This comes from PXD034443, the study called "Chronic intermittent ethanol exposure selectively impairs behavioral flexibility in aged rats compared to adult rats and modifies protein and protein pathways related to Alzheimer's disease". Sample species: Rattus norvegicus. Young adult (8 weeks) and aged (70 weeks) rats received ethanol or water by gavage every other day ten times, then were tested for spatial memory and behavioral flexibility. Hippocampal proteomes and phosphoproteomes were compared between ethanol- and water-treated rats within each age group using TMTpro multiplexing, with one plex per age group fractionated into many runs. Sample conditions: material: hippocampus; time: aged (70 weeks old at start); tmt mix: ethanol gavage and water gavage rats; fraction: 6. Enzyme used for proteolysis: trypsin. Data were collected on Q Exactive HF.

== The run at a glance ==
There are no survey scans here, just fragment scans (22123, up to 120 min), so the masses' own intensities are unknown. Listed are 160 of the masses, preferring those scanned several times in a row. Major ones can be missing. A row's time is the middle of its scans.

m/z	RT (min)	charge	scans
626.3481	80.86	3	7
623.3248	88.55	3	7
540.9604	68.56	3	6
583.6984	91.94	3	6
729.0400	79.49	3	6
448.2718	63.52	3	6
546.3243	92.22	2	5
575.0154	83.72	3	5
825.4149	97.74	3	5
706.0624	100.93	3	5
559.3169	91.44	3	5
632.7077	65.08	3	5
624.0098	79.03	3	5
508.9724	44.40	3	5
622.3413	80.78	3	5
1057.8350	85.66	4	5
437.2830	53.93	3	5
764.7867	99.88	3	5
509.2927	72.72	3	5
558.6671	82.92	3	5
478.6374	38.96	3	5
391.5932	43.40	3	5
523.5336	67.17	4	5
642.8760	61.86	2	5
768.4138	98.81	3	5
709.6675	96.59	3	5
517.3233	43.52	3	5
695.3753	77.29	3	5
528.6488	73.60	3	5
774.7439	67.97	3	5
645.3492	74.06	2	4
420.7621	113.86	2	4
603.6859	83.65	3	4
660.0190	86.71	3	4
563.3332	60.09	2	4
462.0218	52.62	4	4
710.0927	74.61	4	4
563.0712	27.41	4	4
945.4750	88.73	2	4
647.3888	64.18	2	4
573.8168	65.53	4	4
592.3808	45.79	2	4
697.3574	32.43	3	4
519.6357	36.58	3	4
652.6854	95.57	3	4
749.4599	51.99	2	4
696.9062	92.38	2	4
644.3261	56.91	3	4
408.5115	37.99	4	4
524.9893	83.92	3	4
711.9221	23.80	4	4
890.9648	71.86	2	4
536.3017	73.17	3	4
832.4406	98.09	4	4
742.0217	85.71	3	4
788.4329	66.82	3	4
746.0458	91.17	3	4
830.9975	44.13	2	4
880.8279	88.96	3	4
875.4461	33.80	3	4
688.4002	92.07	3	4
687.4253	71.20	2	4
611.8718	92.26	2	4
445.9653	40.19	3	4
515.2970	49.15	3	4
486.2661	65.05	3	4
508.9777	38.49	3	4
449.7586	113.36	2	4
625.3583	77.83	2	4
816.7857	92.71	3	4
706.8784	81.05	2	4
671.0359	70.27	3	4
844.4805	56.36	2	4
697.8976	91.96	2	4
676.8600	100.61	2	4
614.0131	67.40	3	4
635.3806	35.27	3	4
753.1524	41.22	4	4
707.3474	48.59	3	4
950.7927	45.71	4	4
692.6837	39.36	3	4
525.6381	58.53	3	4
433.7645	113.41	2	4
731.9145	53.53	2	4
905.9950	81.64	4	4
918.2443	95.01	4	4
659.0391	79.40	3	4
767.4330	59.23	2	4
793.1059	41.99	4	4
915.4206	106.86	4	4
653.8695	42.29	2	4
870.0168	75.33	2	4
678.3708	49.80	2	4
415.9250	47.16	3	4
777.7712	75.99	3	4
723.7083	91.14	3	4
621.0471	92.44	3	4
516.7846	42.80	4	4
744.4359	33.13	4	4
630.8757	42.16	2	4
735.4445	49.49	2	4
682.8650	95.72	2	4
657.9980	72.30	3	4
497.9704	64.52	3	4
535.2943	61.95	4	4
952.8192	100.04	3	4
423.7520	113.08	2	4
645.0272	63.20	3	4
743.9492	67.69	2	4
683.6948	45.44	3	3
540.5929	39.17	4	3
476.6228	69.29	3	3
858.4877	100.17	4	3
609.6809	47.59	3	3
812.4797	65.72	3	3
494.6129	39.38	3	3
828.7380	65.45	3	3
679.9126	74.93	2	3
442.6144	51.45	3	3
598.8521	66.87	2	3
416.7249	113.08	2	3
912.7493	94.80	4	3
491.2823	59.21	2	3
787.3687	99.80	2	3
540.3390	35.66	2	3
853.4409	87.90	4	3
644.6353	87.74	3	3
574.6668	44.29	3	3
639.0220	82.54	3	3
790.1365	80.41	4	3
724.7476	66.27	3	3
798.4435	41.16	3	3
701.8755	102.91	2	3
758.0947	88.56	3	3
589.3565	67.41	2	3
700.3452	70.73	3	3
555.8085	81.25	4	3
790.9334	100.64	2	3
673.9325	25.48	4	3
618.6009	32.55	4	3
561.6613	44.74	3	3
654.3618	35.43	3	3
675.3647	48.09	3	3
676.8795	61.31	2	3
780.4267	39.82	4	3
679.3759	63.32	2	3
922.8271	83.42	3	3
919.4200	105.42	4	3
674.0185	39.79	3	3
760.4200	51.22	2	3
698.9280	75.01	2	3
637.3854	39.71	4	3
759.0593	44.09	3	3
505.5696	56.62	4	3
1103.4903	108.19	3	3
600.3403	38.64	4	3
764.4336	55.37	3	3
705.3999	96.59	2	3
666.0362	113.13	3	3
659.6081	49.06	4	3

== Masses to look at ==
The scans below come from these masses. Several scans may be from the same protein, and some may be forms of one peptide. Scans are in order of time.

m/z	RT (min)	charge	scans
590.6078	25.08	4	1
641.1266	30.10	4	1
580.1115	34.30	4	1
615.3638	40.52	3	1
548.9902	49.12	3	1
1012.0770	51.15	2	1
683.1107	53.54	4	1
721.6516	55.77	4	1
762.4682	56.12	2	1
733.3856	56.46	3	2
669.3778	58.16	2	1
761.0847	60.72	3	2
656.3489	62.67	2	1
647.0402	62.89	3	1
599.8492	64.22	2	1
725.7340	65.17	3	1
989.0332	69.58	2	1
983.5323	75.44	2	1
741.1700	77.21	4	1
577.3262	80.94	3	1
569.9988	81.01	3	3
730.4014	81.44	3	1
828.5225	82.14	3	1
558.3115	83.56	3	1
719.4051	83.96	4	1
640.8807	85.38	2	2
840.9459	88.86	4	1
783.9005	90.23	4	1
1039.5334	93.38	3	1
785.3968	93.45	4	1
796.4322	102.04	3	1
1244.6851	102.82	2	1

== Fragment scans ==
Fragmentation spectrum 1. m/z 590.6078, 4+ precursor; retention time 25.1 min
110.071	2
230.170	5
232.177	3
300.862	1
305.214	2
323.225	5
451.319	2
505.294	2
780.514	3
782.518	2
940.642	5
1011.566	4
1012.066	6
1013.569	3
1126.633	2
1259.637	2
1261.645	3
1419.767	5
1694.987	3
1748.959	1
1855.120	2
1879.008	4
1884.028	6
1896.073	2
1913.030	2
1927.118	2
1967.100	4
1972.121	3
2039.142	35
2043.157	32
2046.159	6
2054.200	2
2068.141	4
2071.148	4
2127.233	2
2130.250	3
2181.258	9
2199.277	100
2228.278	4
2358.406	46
Match: (+304.21)-AEHK(+304.21)TEDGK(+304.21)K(+304.21) (90%)
From: Similar to Vacuolar protein sorting 26 homolog (VPS26 protein homolog), isoform CRA_a (Vps26b, M0R4K2)
Fragment annotation: immonium H = 110.071 | whole tag = 305.214 | y1 = 451.319 | b2 = 505.294 | y3 = 940.642 | b7 = 1419.767 | y8 = 1855.120

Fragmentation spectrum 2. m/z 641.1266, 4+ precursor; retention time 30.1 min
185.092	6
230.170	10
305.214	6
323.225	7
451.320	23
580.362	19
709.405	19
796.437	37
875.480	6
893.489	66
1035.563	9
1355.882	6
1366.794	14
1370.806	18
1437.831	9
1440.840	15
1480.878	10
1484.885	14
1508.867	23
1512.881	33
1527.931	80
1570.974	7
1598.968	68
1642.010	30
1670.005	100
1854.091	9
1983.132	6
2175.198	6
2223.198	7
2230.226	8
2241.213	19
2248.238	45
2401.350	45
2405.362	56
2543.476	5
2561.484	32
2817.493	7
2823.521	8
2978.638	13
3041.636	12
Match: not identified

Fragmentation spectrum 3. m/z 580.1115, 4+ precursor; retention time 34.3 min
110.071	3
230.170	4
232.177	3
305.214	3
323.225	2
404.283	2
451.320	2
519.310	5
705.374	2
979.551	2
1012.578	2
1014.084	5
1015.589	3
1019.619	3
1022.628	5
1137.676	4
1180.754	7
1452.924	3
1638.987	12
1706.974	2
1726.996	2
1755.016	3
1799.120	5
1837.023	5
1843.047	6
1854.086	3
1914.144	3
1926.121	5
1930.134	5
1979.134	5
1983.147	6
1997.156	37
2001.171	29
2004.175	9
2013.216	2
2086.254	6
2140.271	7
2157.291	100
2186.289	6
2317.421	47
Match: (+304.21)-VDGEK(+304.21)PAEK(+304.21)K(+304.21) (90%)
From: Ras-related protein Rab-27B (Rab27b, Q99P74)
Fragment annotation: whole tag = 305.214 | b1 = 404.283 | y1 = 451.320 | b2 = 519.310 | b4 = 705.374 | b5 = 1137.676 | y5 = 1180.754 | y8 = 1799.120 | y9 = 1914.144 | precursor = 2317.421

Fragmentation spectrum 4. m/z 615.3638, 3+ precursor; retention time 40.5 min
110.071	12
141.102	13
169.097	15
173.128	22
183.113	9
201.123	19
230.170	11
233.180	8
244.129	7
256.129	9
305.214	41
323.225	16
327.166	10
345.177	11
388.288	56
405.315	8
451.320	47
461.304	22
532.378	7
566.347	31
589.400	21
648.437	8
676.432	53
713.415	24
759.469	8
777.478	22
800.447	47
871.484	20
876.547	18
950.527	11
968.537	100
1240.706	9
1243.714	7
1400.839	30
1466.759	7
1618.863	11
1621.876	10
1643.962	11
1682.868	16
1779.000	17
Match: VTSGVK(+304.21)PASFDK(+304.21) (99%)
From: Serine/threonine-protein kinase WNK1 (Wnk1, Q9JIH7)
Fragment annotation: PA-CO internal = 141.102 | PA internal = 169.097 | a2 = 173.128 | b2-H2O = 183.113 | b2 = 201.123 | SGV internal = 244.129 | PAS internal = 256.129 | whole tag = 305.214 | b4-H2O = 327.166 | b4 = 345.177 | y1 = 451.320 | VK(+304.21) internal = 532.378 | y2 = 566.347 | GVK(+304.21) internal = 589.400 | SGVK(+304.21) internal = 676.432 | y3 = 713.415 | y4 = 800.447 | y5 = 871.484 | b6 = 876.547 | y6-H2O = 950.527 | y6 = 968.537 | y7 = 1400.839 | y10 = 1643.962

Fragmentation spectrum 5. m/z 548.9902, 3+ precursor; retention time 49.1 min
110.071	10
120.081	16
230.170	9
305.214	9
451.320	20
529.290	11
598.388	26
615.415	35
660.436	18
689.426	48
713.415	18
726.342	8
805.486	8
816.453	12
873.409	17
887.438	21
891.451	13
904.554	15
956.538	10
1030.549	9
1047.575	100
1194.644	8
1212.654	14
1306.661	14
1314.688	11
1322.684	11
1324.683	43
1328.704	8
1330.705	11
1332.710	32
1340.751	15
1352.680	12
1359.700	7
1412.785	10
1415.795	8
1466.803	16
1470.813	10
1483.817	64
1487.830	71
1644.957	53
Match: (+304.21)-RLDGSVDFK(+304.21) (99%)
From: Fibrinogen gamma chain (Fgg, P02680)
Fragment annotation: immonium F = 120.081 | whole tag = 305.214 | y1 = 451.320 | y2 = 598.388 | b3 = 689.426 | y3 = 713.415 | b5-NH3 = 816.453 | y6 = 956.538 | b7-NH3 = 1030.549 | b7 = 1047.575 | b8 = 1194.644 | precursor = 1644.957

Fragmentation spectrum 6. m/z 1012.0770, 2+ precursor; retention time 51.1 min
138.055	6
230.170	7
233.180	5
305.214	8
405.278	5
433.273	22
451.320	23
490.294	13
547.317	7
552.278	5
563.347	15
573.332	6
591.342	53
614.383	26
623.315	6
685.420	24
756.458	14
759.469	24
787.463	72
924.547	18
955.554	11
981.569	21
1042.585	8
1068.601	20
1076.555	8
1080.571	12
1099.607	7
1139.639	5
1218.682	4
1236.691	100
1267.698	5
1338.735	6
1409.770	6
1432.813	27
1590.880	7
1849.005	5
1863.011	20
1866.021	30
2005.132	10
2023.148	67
Match: (+304.21)-QGTPVPASGPAAAYK(+304.21) (99%)
From: Voltage-dependent R-type calcium channel subunit alpha (Cacna1e, A0ABK0L5J5)
Fragment annotation: whole tag = 305.214 | a1 = 405.278 | b1 = 433.273 | y1 = 451.320 | b2 = 490.294 | a3 = 563.347 | b3-H2O = 573.332 | b3 = 591.342 | y2 = 614.383 | y3 = 685.420 | y4 = 756.458 | a5 = 759.469 | b5 = 787.463 | y6 = 924.547 | b7 = 955.554 | y7 = 981.569 | b8 = 1042.585 | y8 = 1068.601 | b9 = 1099.607 | y9 = 1139.639 | y10-H2O = 1218.682 | y10 = 1236.691 | b11 = 1267.698 | b12 = 1338.735 | b13 = 1409.770 | y12 = 1432.813 | y14 = 1590.880 | precursor = 2023.148

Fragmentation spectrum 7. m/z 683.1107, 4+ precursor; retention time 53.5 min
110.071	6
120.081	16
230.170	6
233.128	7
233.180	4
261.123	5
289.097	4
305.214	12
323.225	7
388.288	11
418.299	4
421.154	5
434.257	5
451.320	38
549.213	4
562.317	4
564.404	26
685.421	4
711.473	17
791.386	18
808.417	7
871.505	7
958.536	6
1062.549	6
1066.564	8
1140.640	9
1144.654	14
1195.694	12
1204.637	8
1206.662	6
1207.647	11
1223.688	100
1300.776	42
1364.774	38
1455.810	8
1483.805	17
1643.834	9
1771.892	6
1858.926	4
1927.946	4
Match: (+304.21)-EQNDK(+304.21)PYC(+57.02)QSC(+57.02)FLK(+304.21) (99%)
From: Paxillin (Pxn, Q66H76)
Fragment annotation: immonium F = 120.081 | PY-CO internal = 233.128 | PY internal = 261.123 | C(+57.02)Q internal = 289.097 | whole tag = 305.214 | PYC(+57.02) internal = 421.154 | b1 = 434.257 | y1 = 451.320 | PYC(+57.02)Q internal = 549.213 | b2 = 562.317 | y2 = 564.404 | y3 = 711.473 | b4 = 791.386 | y4 = 871.505 | y5 = 958.536 | a5 = 1195.694 | b5-NH3 = 1206.662 | b5 = 1223.688 | a7 = 1455.810 | b7 = 1483.805 | b8 = 1643.834 | b9 = 1771.892 | b10 = 1858.926

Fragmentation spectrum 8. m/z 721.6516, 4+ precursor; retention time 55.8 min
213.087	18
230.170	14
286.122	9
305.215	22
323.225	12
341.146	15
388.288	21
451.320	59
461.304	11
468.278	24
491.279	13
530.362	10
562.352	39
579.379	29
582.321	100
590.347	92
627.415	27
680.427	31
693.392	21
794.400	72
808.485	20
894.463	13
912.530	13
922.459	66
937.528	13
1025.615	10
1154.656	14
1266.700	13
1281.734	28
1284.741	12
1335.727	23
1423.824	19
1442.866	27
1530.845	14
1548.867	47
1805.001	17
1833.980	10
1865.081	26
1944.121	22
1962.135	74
Match: (+304.21)-YNPDQPPK(+304.21)PGMIEGATQK(+304.21) (99%)
From: Fibrinogen gamma chain (Fgg, P02680)
Fragment annotation: PD internal = 213.087 | PGM internal = 286.122 | whole tag = 305.215 | PDQ internal = 341.146 | y1 = 451.320 | b1 = 468.278 | PK(+304.21) internal = 530.362 | y2-NH3 = 562.352 | y2 = 579.379 | b2 = 582.321 | PPK(+304.21) internal = 627.415 | y3 = 680.427 | b4 = 794.400 | y5 = 808.485 | a5 = 894.463 | PPK(+304.21)PGM internal = 912.530 | b5 = 922.459 | y6 = 937.528 | y10 = 1335.727 | b8-H2O = 1530.845 | b8 = 1548.867 | b11 = 1833.980 | y12 = 1865.081 | y13-H2O = 1944.121 | y13 = 1962.135

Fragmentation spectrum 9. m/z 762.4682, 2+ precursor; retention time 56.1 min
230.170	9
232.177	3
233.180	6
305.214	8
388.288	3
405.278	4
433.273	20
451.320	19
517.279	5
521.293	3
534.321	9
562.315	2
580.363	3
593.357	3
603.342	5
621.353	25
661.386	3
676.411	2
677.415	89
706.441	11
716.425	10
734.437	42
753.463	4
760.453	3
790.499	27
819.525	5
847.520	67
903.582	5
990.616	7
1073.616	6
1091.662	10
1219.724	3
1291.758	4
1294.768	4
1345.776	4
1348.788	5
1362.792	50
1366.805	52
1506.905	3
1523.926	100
Match: (+304.21)-QTSILPEK(+304.21) (99%)
From: Tripartite motif-containing protein 2 (Trim2, D3ZQG6)
Fragment annotation: whole tag = 305.214 | a1 = 405.278 | b1 = 433.273 | y1 = 451.320 | b2 = 534.321 | y2 = 580.363 | a3 = 593.357 | b3-H2O = 603.342 | b3 = 621.353 | y3 = 677.415 | a4 = 706.441 | b4-H2O = 716.425 | b4 = 734.437 | precursor-H2O(2+) = 753.463 | y4 = 790.499 | a5 = 819.525 | b5 = 847.520 | y5 = 903.582 | y6 = 990.616 | b7 = 1073.616 | y7 = 1091.662 | precursor = 1523.926

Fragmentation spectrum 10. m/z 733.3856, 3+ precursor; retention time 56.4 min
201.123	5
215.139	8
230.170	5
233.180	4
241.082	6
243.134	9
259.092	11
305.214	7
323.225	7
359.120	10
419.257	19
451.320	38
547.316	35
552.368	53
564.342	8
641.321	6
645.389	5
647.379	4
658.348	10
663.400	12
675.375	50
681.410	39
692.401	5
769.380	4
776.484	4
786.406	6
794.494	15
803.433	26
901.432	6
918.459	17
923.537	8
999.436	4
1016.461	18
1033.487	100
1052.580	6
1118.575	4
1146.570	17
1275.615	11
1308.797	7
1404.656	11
Match: (+304.21)-NQQQDDIEELETK(+304.21) (99%)
From: Serine/threonine-protein kinase WNK1 (Wnk1, Q9JIH7)
Fragment annotation: IE-CO internal = 215.139 | EE-H2O internal = 241.082 | IE internal = 243.134 | EE internal = 259.092 | whole tag = 305.214 | QDD internal = 359.120 | b1 = 419.257 | y1 = 451.320 | b2 = 547.316 | y2 = 552.368 | a3 = 647.379 | b3-NH3 = 658.348 | y3-H2O = 663.400 | b3 = 675.375 | y3 = 681.410 | y4-H2O = 776.484 | b4-NH3 = 786.406 | y4 = 794.494 | b4 = 803.433 | b5-NH3 = 901.432 | b5 = 918.459 | y5 = 923.537 | b6-NH3 = 1016.461 | b6 = 1033.487 | y6 = 1052.580 | a7 = 1118.575 | b7 = 1146.570 | b8 = 1275.615 | b9 = 1404.656

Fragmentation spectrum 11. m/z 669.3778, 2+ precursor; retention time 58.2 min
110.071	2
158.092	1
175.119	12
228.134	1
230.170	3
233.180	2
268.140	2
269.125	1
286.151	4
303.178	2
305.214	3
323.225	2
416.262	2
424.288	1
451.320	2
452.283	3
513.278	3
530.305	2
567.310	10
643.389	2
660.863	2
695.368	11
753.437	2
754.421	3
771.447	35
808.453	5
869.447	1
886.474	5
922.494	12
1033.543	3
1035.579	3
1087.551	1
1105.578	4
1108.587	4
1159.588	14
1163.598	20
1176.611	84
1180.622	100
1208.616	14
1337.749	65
Match: (+304.21)-FDQLNIQR (99%)
From: Inositol polyphosphate 5-phosphatase OCRL (Ocrl, D3ZGS3)
Fragment annotation: y1-NH3 = 158.092 | y1 = 175.119 | y2-NH3 = 286.151 | y2 = 303.178 | whole tag = 305.214 | y3 = 416.262 | a1 = 424.288 | b1 = 452.283 | y4-NH3 = 513.278 | y4 = 530.305 | b2 = 567.310 | y5 = 643.389 | precursor-NH3(2+) = 660.863 | b3 = 695.368 | y6-NH3 = 754.421 | y6 = 771.447 | b4 = 808.453 | y7-NH3 = 869.447 | y7 = 886.474 | b5 = 922.494 | b6 = 1035.579 | precursor = 1337.749

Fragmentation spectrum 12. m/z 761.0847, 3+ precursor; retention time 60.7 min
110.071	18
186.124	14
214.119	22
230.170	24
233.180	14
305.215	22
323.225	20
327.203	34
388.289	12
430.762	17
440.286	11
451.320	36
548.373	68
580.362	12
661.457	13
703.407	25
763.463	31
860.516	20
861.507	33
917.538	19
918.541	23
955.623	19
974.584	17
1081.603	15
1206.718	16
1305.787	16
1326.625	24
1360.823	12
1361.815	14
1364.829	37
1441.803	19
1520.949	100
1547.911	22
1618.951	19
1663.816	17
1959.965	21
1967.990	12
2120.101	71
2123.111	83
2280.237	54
Match: (+304.21)-FK(+304.21)APMEEMEEK(+304.21) (90%)
From: Protein phosphatase 1 regulatory inhibitor subunit 16B (Ppp1r16b, D4AA72)
Fragment annotation: whole tag = 305.215 | y1 = 451.320 | y2 = 580.362 | b3 = 955.623 | y8 = 1326.625 | b7 = 1441.803

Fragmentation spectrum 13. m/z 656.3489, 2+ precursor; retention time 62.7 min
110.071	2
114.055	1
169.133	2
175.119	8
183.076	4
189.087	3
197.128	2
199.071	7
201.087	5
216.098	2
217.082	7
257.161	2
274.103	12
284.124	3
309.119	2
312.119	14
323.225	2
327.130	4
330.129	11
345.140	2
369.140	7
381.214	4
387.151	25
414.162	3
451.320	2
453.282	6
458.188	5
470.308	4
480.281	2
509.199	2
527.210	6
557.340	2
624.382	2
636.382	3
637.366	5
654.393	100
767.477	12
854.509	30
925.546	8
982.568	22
Match: (+42.01)-ASEGASIPSPVVR (99%)
From: Tripartite motif-containing protein 2 (Trim2, D3ZQG6)
Fragment annotation: b1 = 114.055 | PV-CO internal = 169.133 | y1 = 175.119 | b2-H2O = 183.076 | SE-CO internal = 189.087 | PV internal = 197.128 | SE-H2O internal = 199.071 | b2 = 201.087 | GAS internal = 216.098 | SE internal = 217.082 | y2-NH3 = 257.161 | SEG internal = 274.103 | b3-H2O = 312.119 | b3 = 330.129 | SEGA internal = 345.140 | b4-H2O = 369.140 | PSPV internal = 381.214 | b4 = 387.151 | y4-NH3 = 453.282 | b5 = 458.188 | y4 = 470.308 | PSPVV internal = 480.281 | b6-H2O = 527.210 | y5 = 557.340 | y6-H2O = 636.382 | y6-NH3 = 637.366 | y6 = 654.393 | y7 = 767.477 | y8 = 854.509 | y9 = 925.546 | y10 = 982.568

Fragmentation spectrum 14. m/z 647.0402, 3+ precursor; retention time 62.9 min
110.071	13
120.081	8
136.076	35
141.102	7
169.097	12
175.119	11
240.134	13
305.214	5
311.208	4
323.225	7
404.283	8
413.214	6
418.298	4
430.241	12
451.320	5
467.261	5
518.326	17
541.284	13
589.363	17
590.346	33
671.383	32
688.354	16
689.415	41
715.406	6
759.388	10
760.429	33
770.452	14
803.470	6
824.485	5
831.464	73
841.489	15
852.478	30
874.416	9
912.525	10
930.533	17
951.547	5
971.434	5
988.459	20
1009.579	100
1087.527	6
Match: (+304.21)-VNAGNAVPAAVGAIPASR (99%)
From: Nondiscriminating glutamyl-tRNA synthetase EARS2, mitochondrial (Ears2, M0RAI4)
Fragment annotation: PA-CO internal = 141.102 | PA internal = 169.097 | y1 = 175.119 | PAA internal = 240.134 | whole tag = 305.214 | b1 = 404.283 | y4-NH3 = 413.214 | y4 = 430.241 | PAAVGA internal = 467.261 | b2 = 518.326 | b3 = 589.363 | y13(2+) = 590.346 | y7 = 671.383 | b5 = 760.429 | y8 = 770.452 | a6 = 803.470 | b6 = 831.464 | y9 = 841.489 | y10 = 912.525 | b7 = 930.533 | y11 = 1009.579
Probable co-eluting peptide: (+304.21)-LGDVYVNDAFGTAHR/3 at m/z 647.00, with y5 = 541.284 | y6 = 688.354 | b4 = 689.415 | y7 = 759.388 | b5 = 852.478 | y8 = 874.416 | b6 = 951.547 | y9 = 988.459 | y10 = 1087.527

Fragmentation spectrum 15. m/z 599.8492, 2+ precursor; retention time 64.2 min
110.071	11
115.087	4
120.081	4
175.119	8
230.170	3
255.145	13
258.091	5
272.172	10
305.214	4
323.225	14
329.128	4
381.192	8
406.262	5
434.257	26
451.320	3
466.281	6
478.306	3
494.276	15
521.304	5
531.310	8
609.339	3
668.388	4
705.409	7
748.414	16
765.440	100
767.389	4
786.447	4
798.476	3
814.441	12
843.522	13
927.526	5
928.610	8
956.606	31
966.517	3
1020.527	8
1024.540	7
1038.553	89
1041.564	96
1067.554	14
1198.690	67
Match: (+304.21)-EPPWLPR (98%)
From: Voltage-dependent R-type calcium channel subunit alpha (Cacna1e, A0ABK0L5J5)
Fragment annotation: y1 = 175.119 | y2-NH3 = 255.145 | y2 = 272.172 | whole tag = 305.214 | PPW internal = 381.192 | a1 = 406.262 | b1 = 434.257 | PPWL internal = 494.276 | b2 = 531.310 | y5 = 668.388 | y6-NH3 = 748.414 | y6 = 765.440 | a4 = 786.447 | b4 = 814.441 | b5 = 927.526 | precursor = 1198.690

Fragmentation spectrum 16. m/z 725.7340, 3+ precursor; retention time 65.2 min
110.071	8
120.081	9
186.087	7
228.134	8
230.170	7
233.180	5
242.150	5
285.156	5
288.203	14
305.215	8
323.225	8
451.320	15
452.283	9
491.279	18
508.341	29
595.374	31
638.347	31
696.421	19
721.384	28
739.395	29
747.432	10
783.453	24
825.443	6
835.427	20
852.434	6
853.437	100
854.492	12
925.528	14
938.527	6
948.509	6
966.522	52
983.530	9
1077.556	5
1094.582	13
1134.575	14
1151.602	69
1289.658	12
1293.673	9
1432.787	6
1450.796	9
Match: (+304.21)-GEFTNLQGVAASTSGK(+304.21) (99%)
From: Tripartite motif-containing protein 2 (Trim2, D3ZQG6)
Fragment annotation: immonium F = 120.081 | QG internal = 186.087 | NL internal = 228.134 | LQ internal = 242.150 | QGV internal = 285.156 | whole tag = 305.215 | y1 = 451.320 | b2 = 491.279 | y2 = 508.341 | y3 = 595.374 | b3 = 638.347 | y4 = 696.421 | b4-H2O = 721.384 | b4 = 739.395 | y5 = 783.453 | a5 = 825.443 | b5-H2O = 835.427 | b5 = 853.437 | y6 = 854.492 | y7 = 925.528 | a6 = 938.527 | b6-H2O = 948.509 | b6 = 966.522 | b7-NH3 = 1077.556 | b7 = 1094.582 | b8-NH3 = 1134.575 | b8 = 1151.602

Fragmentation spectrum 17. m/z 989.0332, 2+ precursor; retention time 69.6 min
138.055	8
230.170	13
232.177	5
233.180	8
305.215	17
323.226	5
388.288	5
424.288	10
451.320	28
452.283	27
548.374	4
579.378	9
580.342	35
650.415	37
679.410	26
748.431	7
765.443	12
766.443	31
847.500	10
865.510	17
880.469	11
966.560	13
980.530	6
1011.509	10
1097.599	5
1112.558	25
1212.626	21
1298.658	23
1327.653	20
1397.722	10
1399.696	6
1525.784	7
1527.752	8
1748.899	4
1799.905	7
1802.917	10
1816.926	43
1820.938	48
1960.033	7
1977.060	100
Match: (+304.21)-FQVSVTMDDAQK(+304.21) (99%)
From: Serine/threonine-protein kinase WNK1 (Wnk1, Q9JIH7)
Fragment annotation: whole tag = 305.215 | a1 = 424.288 | y1 = 451.320 | b1 = 452.283 | y2 = 579.378 | b2 = 580.342 | y3 = 650.415 | b3 = 679.410 | b4-H2O = 748.431 | y4 = 765.443 | b4 = 766.443 | b5-H2O = 847.500 | b5 = 865.510 | y5 = 880.469 | b6 = 966.560 | precursor-NH3(2+) = 980.530 | y6 = 1011.509 | b7 = 1097.599 | y7 = 1112.558 | b8 = 1212.626 | y9 = 1298.658 | b9 = 1327.653 | y10 = 1397.722 | y11 = 1525.784 | precursor = 1977.060

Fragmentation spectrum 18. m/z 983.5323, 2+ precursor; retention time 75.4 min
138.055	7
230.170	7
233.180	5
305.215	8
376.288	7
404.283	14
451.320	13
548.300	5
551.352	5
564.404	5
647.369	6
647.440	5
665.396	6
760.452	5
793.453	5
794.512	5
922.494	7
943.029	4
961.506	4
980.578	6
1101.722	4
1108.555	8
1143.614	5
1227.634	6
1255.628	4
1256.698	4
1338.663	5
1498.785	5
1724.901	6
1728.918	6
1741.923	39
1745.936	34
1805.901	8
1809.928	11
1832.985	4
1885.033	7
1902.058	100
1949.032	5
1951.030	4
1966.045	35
Match: (+304.21)-VFNQEGEFM(+15.99)LK(+304.21) (99%)
From: Tripartite motif-containing protein 2 (Trim2, D3ZQG6)
Fragment annotation: whole tag = 305.215 | a1 = 376.288 | b1 = 404.283 | y1 = 451.320 | b2 = 551.352 | y2 = 564.404 | y3-CH4SO = 647.440 | b3 = 665.396 | b4 = 793.453 | y4-CH4SO = 794.512 | b5 = 922.494 | b6-H2O = 961.506 | y6-CH4SO = 980.578 | b7 = 1108.555 | a8 = 1227.634 | b8 = 1255.628 | b9-CH4SO = 1338.663 | y10-CH4SO = 1498.785

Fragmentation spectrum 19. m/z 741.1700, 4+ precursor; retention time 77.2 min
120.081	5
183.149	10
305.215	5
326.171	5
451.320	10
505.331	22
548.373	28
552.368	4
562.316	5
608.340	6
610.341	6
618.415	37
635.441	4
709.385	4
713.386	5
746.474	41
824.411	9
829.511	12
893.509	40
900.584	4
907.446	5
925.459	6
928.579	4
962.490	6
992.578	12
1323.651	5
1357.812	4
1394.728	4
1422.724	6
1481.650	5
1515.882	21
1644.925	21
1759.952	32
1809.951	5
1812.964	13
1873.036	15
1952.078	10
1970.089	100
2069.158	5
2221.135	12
Match: (+304.21)-SLLQM(+15.99)VPLDEGTSERPLQVPK(+304.21) (99%)
From: Inositol polyphosphate 5-phosphatase OCRL (Ocrl, D3ZGS3)
Fragment annotation: whole tag = 305.215 | PLD internal = 326.171 | y1 = 451.320 | b2 = 505.331 | y2 = 548.373 | b3 = 618.415 | b4 = 746.474 | b5-CH4SO = 829.511 | b5 = 893.509 | b6-CH4SO = 928.579 | b6 = 992.578 | y9 = 1357.812 | y11 = 1515.882 | y12 = 1644.925 | y13 = 1759.952 | y14 = 1873.036 | y15-H2O = 1952.078 | y15 = 1970.089 | y16 = 2069.158

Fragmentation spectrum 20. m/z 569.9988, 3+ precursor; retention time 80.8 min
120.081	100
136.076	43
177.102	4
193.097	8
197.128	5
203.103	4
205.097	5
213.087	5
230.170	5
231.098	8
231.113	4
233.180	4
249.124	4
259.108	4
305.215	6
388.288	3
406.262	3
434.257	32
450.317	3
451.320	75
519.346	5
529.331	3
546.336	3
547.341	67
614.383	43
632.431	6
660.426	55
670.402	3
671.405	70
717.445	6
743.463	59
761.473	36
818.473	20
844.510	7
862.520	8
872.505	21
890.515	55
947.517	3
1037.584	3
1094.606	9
Match: (+304.21)-ELLTEFGYK(+304.21) (99%)
From: Elongation factor Tu, mitochondrial (Tufm, P85834)
Fragment annotation: immonium F = 120.081 | immonium Y = 136.076 | FG-CO internal = 177.102 | TE-CO internal = 203.103 | FG internal = 205.097 | TE-H2O internal = 213.087 | TE internal = 231.098 | whole tag = 305.215 | a1 = 406.262 | b1 = 434.257 | y1 = 451.320 | a2 = 519.346 | b2-H2O = 529.331 | b2 = 547.341 | y2 = 614.383 | a3 = 632.431 | b3 = 660.426 | y3 = 671.405 | b4-H2O = 743.463 | b4 = 761.473 | y4 = 818.473 | a5 = 862.520 | b5-H2O = 872.505 | b5 = 890.515 | y5 = 947.517 | b6 = 1037.584 | b7 = 1094.606

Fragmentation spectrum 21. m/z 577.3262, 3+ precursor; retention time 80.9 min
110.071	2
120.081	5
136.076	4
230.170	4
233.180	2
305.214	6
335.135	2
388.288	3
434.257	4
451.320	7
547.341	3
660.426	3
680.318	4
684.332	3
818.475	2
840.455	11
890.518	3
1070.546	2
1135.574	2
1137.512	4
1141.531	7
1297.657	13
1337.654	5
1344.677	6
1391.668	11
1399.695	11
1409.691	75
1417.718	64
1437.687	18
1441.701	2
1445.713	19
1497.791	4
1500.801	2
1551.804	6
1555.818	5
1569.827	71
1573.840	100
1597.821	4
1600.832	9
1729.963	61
Match: (+304.21)-ELLTEFGYK(+304.21) plus a sodium ion in place of a proton (+21.982 Da), site not determined (40%)
From: Elongation factor Tu, mitochondrial (Tufm, P85834), if the peptide is right
Fragment annotation: immonium F = 120.081 | immonium Y = 136.076 | whole tag = 305.214 | b1 = 434.257 | y1 = 451.320 | b2 = 547.341 | b3 = 660.426 | y4 = 818.475 | y6 = 1070.546 | precursor = 1729.963

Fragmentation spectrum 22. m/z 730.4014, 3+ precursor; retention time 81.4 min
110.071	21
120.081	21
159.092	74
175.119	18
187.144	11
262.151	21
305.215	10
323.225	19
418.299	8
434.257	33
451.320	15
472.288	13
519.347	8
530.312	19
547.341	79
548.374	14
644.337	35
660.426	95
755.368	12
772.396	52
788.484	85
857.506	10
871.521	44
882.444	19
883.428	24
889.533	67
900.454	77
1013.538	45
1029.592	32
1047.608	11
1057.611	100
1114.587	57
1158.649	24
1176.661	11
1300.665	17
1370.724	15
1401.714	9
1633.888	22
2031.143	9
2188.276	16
Match: (+304.21)-EILQTWTIQQDGPISR (99%)
From: Kaptin (Actin binding protein) (Predicted), isoform CRA_a (Kptn, B2RYG4)
Fragment annotation: immonium W = 159.092 | y1 = 175.119 | y2 = 262.151 | whole tag = 305.215 | b1 = 434.257 | y4 = 472.288 | a2 = 519.347 | b2 = 547.341 | y6 = 644.337 | b3 = 660.426 | y7-NH3 = 755.368 | y7 = 772.396 | b4 = 788.484 | b5-H2O = 871.521 | y8-H2O = 882.444 | y8-NH3 = 883.428 | b5 = 889.533 | y8 = 900.454 | y9 = 1013.538 | b6-H2O = 1057.611 | y10 = 1114.587 | b7-H2O = 1158.649 | b7 = 1176.661 | y11 = 1300.665 | y12 = 1401.714

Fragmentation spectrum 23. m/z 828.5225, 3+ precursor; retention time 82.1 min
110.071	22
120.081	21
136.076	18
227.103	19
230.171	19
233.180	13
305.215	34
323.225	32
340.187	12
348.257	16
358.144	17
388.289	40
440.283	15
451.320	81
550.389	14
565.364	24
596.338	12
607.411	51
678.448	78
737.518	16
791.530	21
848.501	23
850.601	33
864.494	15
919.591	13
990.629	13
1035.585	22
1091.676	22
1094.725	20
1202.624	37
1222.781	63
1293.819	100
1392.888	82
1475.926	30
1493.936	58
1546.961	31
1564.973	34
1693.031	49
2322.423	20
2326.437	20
Match: (+304.21)-K(+304.21)LPFQAVTAQLAGVK(+304.21) (99%)
From: Tudor domain-containing protein 7 (Tdrd7, Q9R1R4)
Fragment annotation: immonium F = 120.081 | whole tag = 305.215 | y1 = 451.320 | y2 = 550.389 | y3 = 607.411 | y4 = 678.448 | b1 = 737.518 | y5 = 791.530 | b2 = 850.601 | y6 = 919.591 | y7 = 990.629 | y8 = 1091.676 | b4 = 1094.725 | b5 = 1222.781 | b6 = 1293.819 | b7 = 1392.888 | b8-H2O = 1475.926 | b8 = 1493.936 | b9-H2O = 1546.961 | b9 = 1564.973 | b10 = 1693.031

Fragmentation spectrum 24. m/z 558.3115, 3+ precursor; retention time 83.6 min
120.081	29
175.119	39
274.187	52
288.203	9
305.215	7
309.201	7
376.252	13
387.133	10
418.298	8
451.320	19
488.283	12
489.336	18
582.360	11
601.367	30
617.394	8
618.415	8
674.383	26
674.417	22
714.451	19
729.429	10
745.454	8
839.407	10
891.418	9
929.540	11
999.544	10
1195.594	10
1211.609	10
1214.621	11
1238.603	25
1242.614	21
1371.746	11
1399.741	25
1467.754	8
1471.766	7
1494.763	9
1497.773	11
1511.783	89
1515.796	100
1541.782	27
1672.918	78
Match: (+304.21)-LTVFPDGTLEVR, carrying a sodium ion in place of a proton (+21.982 Da) at an undetermined site (40%)
From: Leucine rich repeat neuronal 6A, isoform CRA_a (Lingo1, A6J4R0), if the peptide is right
Fragment annotation: immonium F = 120.081 | y1 = 175.119 | y2 = 274.187 | whole tag = 305.215 | b1 = 418.298 | b3 = 618.415 | y6 = 674.383 | y8-NH3 = 891.418 | b6 = 999.544 | y11-NH3 = 1238.603 | a10 = 1371.746 | b10 = 1399.741 | precursor = 1672.918

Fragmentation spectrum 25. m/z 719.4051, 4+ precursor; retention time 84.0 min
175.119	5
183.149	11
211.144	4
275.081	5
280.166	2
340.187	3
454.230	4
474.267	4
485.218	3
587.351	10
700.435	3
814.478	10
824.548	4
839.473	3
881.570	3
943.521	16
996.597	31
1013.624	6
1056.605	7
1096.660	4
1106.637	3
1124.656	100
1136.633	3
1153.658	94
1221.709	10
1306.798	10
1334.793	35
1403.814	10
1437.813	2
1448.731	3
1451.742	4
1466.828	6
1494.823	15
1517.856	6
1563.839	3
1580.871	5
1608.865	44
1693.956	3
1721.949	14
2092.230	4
Match: (+304.21)-SK(+304.21)GDQPLC(+57.02)NIPIENILAVER (99%)
From: Ras GTPase-activating protein 3 (Rasa3, Q9QYJ2)
Fragment annotation: y1 = 175.119 | PL-CO internal = 183.149 | PL internal = 211.144 | C(+57.02)N internal = 275.081 | PIE internal = 340.187 | DQPL internal = 454.230 | y4 = 474.267 | PLC(+57.02)N internal = 485.218 | y5 = 587.351 | y6 = 700.435 | y7 = 814.478 | b2 = 824.548 | b3 = 881.570 | y8 = 943.521 | b4 = 996.597 | y9 = 1056.605 | a5 = 1096.660 | b5-H2O = 1106.637 | b5 = 1124.656 | y10-NH3 = 1136.633 | y10 = 1153.658 | b6 = 1221.709 | a7 = 1306.798 | b7 = 1334.793 | precursor(2+) = 1437.813 | a8 = 1466.828 | b8 = 1494.823 | a9 = 1580.871 | b9 = 1608.865 | a10 = 1693.956 | b10 = 1721.949

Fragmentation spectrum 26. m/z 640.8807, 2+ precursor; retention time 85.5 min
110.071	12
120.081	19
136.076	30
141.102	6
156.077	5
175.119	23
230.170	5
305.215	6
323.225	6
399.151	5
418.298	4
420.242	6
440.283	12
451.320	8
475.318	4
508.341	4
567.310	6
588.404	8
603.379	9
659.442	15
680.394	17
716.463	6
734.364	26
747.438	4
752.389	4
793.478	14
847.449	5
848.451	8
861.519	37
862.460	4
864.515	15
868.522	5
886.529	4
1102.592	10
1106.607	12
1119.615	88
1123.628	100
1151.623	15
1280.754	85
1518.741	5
Match: (+304.21)-DFILAIER (90%); else (+304.21)-DFLLALER (5%)
I/L variants: identical fragment masses.
From: Serine/threonine-protein kinase WNK1 (Wnk1, Q9JIH7) (or a close relative)
Fragment annotation (best match): immonium F = 120.081 | y1 = 175.119 | whole tag = 305.215 | b1 = 420.242 | b2 = 567.310 | b3 = 680.394 | b4 = 793.478 | y7 = 861.519 | b5 = 864.515 | precursor = 1280.754

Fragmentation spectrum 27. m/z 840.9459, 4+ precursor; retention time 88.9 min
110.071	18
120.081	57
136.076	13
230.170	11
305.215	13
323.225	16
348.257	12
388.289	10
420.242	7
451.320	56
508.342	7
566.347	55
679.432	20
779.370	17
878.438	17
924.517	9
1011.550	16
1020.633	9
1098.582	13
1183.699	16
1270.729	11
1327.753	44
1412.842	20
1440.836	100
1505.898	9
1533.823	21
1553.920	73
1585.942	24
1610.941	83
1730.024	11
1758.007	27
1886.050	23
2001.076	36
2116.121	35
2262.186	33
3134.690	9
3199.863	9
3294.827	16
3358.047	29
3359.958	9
Match: (+304.21)-DK(+304.21)PAYSGLLGFEDNFSSMNLDK(+304.21) (99%)
From: Inositol polyphosphate 5-phosphatase OCRL (Ocrl, D3ZGS3)
Fragment annotation: immonium F = 120.081 | immonium Y = 136.076 | whole tag = 305.215 | b1 = 420.242 | y1 = 451.320 | y2 = 566.347 | y3 = 679.432 | y5 = 924.517 | y6 = 1011.550 | b4 = 1020.633 | y7 = 1098.582 | b5 = 1183.699 | b6 = 1270.729 | b7 = 1327.753 | a8 = 1412.842 | b8 = 1440.836 | b9 = 1553.920 | b10 = 1610.941 | a11 = 1730.024 | b11 = 1758.007 | b14 = 2116.121

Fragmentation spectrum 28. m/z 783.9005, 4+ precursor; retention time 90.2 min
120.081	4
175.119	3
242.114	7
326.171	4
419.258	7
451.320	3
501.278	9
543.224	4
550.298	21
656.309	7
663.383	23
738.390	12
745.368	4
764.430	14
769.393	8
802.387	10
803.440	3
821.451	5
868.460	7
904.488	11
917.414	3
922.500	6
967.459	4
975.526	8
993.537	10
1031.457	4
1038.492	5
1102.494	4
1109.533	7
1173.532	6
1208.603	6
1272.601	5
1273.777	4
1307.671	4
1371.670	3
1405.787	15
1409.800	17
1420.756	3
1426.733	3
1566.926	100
Match: (+304.21)-NMITGTAPLDGC(+57.02)ILVVAANDGPM(+15.99)PQTR (99%)
From: Elongation factor Tu, mitochondrial (Tufm, P85834)
Fragment annotation: y1 = 175.119 | PLD internal = 326.171 | b1 = 419.258 | y4 = 501.278 | PLDGC(+57.02) internal = 543.224 | b2 = 550.298 | PLDGC(+57.02)I internal = 656.309 | b3 = 663.383 | y7-CH4SO = 738.390 | y6 = 745.368 | b4 = 764.430 | y7 = 802.387 | b5-H2O = 803.440 | b5 = 821.451 | b6-H2O = 904.488 | y8 = 917.414 | b6 = 922.500 | y9-CH4SO = 967.459 | b7-H2O = 975.526 | b7 = 993.537 | y9 = 1031.457 | y10-CH4SO = 1038.492 | y10 = 1102.494 | y11-CH4SO = 1109.533 | y11 = 1173.532 | y12-CH4SO = 1208.603 | y12 = 1272.601 | y13-CH4SO = 1307.671 | y13 = 1371.670 | y14-CH4SO = 1420.756

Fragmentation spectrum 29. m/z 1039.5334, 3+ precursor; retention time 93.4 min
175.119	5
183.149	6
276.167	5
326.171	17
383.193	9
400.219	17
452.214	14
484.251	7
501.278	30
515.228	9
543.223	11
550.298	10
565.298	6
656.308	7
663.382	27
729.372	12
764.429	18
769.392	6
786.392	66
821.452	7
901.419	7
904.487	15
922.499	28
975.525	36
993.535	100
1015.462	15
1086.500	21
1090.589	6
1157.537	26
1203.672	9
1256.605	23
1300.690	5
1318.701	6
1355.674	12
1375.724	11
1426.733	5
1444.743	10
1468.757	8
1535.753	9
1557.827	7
Against scan 28, the neutral mass is about 15.99 Da lighter. Shared peaks include scan 28's b2, b3, b4, b5, b6, b7, y1 and y4. Moved by the same mass: scan 28's y6 to 729.372, y7 to 786.392, y8 to 901.419, y9 to 1015.462, y10 to 1086.500.
Match: (+304.21)-NMITGTAPLDGC(+57.02)ILVVAANDGPMPQTR (99%)
From: Elongation factor Tu, mitochondrial (Tufm, P85834)
Fragment annotation: y1 = 175.119 | y2 = 276.167 | PLD internal = 326.171 | PLDG internal = 383.193 | y4-NH3 = 484.251 | y4 = 501.278 | PLDGC(+57.02) internal = 543.223 | b2 = 550.298 | PLDGC(+57.02)I internal = 656.308 | b3 = 663.382 | y6 = 729.372 | b4 = 764.429 | y7 = 786.392 | b5 = 821.452 | y8 = 901.419 | b6-H2O = 904.487 | b6 = 922.499 | b7-H2O = 975.525 | b7 = 993.535 | y9 = 1015.462 | y10 = 1086.500 | b8 = 1090.589 | y11 = 1157.537 | b9 = 1203.672 | y12 = 1256.605 | b10-H2O = 1300.690 | b10 = 1318.701 | y13 = 1355.674 | b11 = 1375.724 | y14 = 1468.757 | b12 = 1535.753

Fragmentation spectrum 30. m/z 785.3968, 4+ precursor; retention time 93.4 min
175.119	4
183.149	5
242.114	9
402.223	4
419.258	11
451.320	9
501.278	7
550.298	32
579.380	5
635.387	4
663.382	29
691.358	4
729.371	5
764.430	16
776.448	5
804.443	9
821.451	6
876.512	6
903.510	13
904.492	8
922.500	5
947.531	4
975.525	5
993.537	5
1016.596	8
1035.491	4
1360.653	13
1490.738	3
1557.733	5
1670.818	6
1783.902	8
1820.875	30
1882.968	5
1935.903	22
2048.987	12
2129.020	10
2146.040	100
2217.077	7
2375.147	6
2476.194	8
Against scan 29, this peptide measures about 21.98 Da heavier. Shared peaks include scan 29's b3, b4, b5, b6, b7, y1, y4 and y6. Shifted by that mass: that scan's b12 to 1557.733.
Match: (+304.21)-NMITGTAPLDGC(+57.02)ILVVAANDGPMPQTR with a sodium ion in place of a proton (+21.982 Da); the site is not settled (90%)
From: Elongation factor Tu, mitochondrial (Tufm, P85834)
Fragment annotation: y1 = 175.119 | b1 = 419.258 | y4 = 501.278 | b2 = 550.298 | a3 = 635.387 | b3 = 663.382 | y6 = 729.371 | b4 = 764.430 | b5 = 821.451 | b6-H2O = 904.492 | b6 = 922.500 | b7-H2O = 975.525 | b7 = 993.537 | y26(2+) = 1360.653 | b12 = 1557.733 | b13 = 1670.818 | b14 = 1783.902 | b15 = 1882.968 | y18 = 1935.903 | y19 = 2048.987 | y20-NH3 = 2129.020 | y20 = 2146.040 | y21 = 2217.077 | y23 = 2375.147 | y24 = 2476.194

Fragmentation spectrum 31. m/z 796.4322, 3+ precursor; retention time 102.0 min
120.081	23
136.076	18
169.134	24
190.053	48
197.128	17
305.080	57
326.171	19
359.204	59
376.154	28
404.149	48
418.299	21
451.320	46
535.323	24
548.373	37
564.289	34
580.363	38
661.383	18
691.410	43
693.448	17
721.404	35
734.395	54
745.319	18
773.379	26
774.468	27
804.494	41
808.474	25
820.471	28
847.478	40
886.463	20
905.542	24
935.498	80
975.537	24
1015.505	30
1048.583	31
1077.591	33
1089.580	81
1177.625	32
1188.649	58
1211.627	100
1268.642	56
Match: (+304.21)-MVWVDLEMTGLDIEK(+304.21) (99%)
From: Oligoribonuclease, mitochondrial (Rexo2, Q5U1X1)
Fragment annotation: y1 = 451.320 | b2 = 535.323 | y2 = 580.363 | y3 = 693.448 | b3 = 721.404 | y4 = 808.474 | b4 = 820.471 | b5 = 935.498 | b6 = 1048.583 | b7 = 1177.625

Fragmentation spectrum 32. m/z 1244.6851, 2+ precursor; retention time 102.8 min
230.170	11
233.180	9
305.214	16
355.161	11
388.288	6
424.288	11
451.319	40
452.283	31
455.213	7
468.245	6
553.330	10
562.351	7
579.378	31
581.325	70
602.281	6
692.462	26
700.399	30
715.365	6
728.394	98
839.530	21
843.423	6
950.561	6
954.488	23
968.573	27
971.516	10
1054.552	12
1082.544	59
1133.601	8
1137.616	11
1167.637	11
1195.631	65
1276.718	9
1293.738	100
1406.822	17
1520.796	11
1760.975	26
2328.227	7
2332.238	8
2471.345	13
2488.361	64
Match: (+304.21)-FEFPEQLPLDEFLQK(+304.21) (99%)
From: Ubiquitin carboxyl-terminal hydrolase 7 (Usp7, Q4VSI4)
Fragment annotation: whole tag = 305.214 | PEQ internal = 355.161 | a1 = 424.288 | y1 = 451.319 | b1 = 452.283 | PLDE internal = 455.213 | PEQL internal = 468.245 | a2 = 553.330 | y2-NH3 = 562.351 | y2 = 579.378 | b2 = 581.325 | PLDEF internal = 602.281 | y3 = 692.462 | a3 = 700.399 | PLDEFL internal = 715.365 | b3 = 728.394 | y4 = 839.530 | y5-H2O = 950.561 | b5 = 954.488 | y5 = 968.573 | a6 = 1054.552 | b6 = 1082.544 | a7 = 1167.637 | b7 = 1195.631 | y8-NH3 = 1276.718 | y8 = 1293.738 | y9 = 1406.822 | b10 = 1520.796 | y12 = 1760.975 | precursor = 2488.361

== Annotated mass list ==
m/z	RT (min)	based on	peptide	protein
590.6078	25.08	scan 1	(+304.21)-AEHK(+304.21)TEDGK(+304.21)K(+304.21)	Vps26b
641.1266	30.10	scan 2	not assigned	-
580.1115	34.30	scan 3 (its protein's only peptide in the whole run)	(+304.21)-VDGEK(+304.21)PAEK(+304.21)K(+304.21)	Rab27b (rests on one peptide)
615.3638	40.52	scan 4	VTSGVK(+304.21)PASFDK(+304.21)	Wnk1
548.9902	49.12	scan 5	(+304.21)-RLDGSVDFK(+304.21)	Fgg
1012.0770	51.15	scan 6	(+304.21)-QGTPVPASGPAAAYK(+304.21)	Cacna1e
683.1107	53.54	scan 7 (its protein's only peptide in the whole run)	(+304.21)-EQNDK(+304.21)PYC(+57.02)QSC(+57.02)FLK(+304.21)	Pxn (rests on one peptide)
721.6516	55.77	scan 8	(+304.21)-YNPDQPPK(+304.21)PGMIEGATQK(+304.21)	Fgg
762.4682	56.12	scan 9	(+304.21)-QTSILPEK(+304.21)	Trim2
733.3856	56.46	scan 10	(+304.21)-NQQQDDIEELETK(+304.21)	Wnk1
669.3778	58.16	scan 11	(+304.21)-FDQLNIQR	Ocrl
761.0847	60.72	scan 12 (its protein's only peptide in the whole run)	(+304.21)-FK(+304.21)APMEEMEEK(+304.21)	Ppp1r16b (rests on one peptide)
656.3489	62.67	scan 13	(+42.01)-ASEGASIPSPVVR	Trim2
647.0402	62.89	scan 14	(+304.21)-VNAGNAVPAAVGAIPASR	Ears2
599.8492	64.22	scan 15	(+304.21)-EPPWLPR	Cacna1e
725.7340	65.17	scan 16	(+304.21)-GEFTNLQGVAASTSGK(+304.21)	Trim2
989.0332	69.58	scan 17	(+304.21)-FQVSVTMDDAQK(+304.21)	Wnk1
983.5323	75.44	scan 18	(+304.21)-VFNQEGEFM(+15.99)LK(+304.21)	Trim2
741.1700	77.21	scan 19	(+304.21)-SLLQM(+15.99)VPLDEGTSERPLQVPK(+304.21)	Ocrl
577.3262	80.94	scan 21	(+304.21)-ELLTEFGYK(+304.21) and a sodium ion in place of a proton (+21.982 Da), position not fixed by the fragments (only a guess)	Tufm, if the peptide is right
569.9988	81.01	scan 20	(+304.21)-ELLTEFGYK(+304.21)	Tufm
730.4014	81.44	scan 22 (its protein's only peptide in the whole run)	(+304.21)-EILQTWTIQQDGPISR	Kptn (rests on one peptide)
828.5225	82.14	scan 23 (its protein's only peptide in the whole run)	(+304.21)-K(+304.21)LPFQAVTAQLAGVK(+304.21)	Tdrd7 (rests on one peptide)
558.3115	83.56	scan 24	(+304.21)-LTVFPDGTLEVR + a sodium ion in place of a proton (+21.982 Da) (site open) (only a guess)	Lingo1, if the peptide is right
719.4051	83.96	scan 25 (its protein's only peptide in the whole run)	(+304.21)-SK(+304.21)GDQPLC(+57.02)NIPIENILAVER	Rasa3 (rests on one peptide)
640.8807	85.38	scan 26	(+304.21)-DFILAIER	Wnk1 (or a close relative)
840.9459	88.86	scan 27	(+304.21)-DK(+304.21)PAYSGLLGFEDNFSSMNLDK(+304.21)	Ocrl
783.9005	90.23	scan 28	(+304.21)-NMITGTAPLDGC(+57.02)ILVVAANDGPM(+15.99)PQTR	Tufm
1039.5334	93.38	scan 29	(+304.21)-NMITGTAPLDGC(+57.02)ILVVAANDGPMPQTR	Tufm
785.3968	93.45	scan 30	(+304.21)-NMITGTAPLDGC(+57.02)ILVVAANDGPMPQTR with a sodium ion in place of a proton (+21.982 Da) (unlocalised)	Tufm
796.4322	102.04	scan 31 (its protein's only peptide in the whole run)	(+304.21)-MVWVDLEMTGLDIEK(+304.21)	Rexo2 (rests on one peptide)
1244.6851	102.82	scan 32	(+304.21)-FEFPEQLPLDEFLQK(+304.21)	Usp7

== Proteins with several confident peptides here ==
- Scans 4, 10, 17 and 26: 4 peptides of Serine/threonine-protein kinase WNK1 (Wnk1, Q9JIH7). These scans cover residues 198-210, 435-446, 913-920 and 1605-1616 of its 2126 residues. 1 of the peptides could also come from a close relative.
- Scans 5 and 8: 2 peptides of Fibrinogen gamma chain (Fgg, P02680). These scans cover residues 94-111 and 223-231 of its 445 residues.
- Scans 6 and 15: 2 peptides of Voltage-dependent R-type calcium channel subunit alpha (Cacna1e, A0ABK0L5J5). These scans cover residues 173-187 and 1008-1014 of its 2442 residues.
- Scans 9, 13, 16 and 18: 4 peptides of Tripartite motif-containing protein 2 (Trim2, D3ZQG6). These scans cover residues 2-14, 65-72, 484-499 and 648-658 of its 744 residues.
- Scans 11, 19 and 27: 3 peptides of Inositol polyphosphate 5-phosphatase OCRL (Ocrl, D3ZGS3). These scans cover residues 143-164, 451-458 and 717-737 of its 902 residues.
- Scans 20, 28, 29 and 30: 2 peptides of Elongation factor Tu, mitochondrial (Tufm, P85834). These scans cover residues 136-162 and 201-209 of its 452 residues. Scan 21 may belong here too.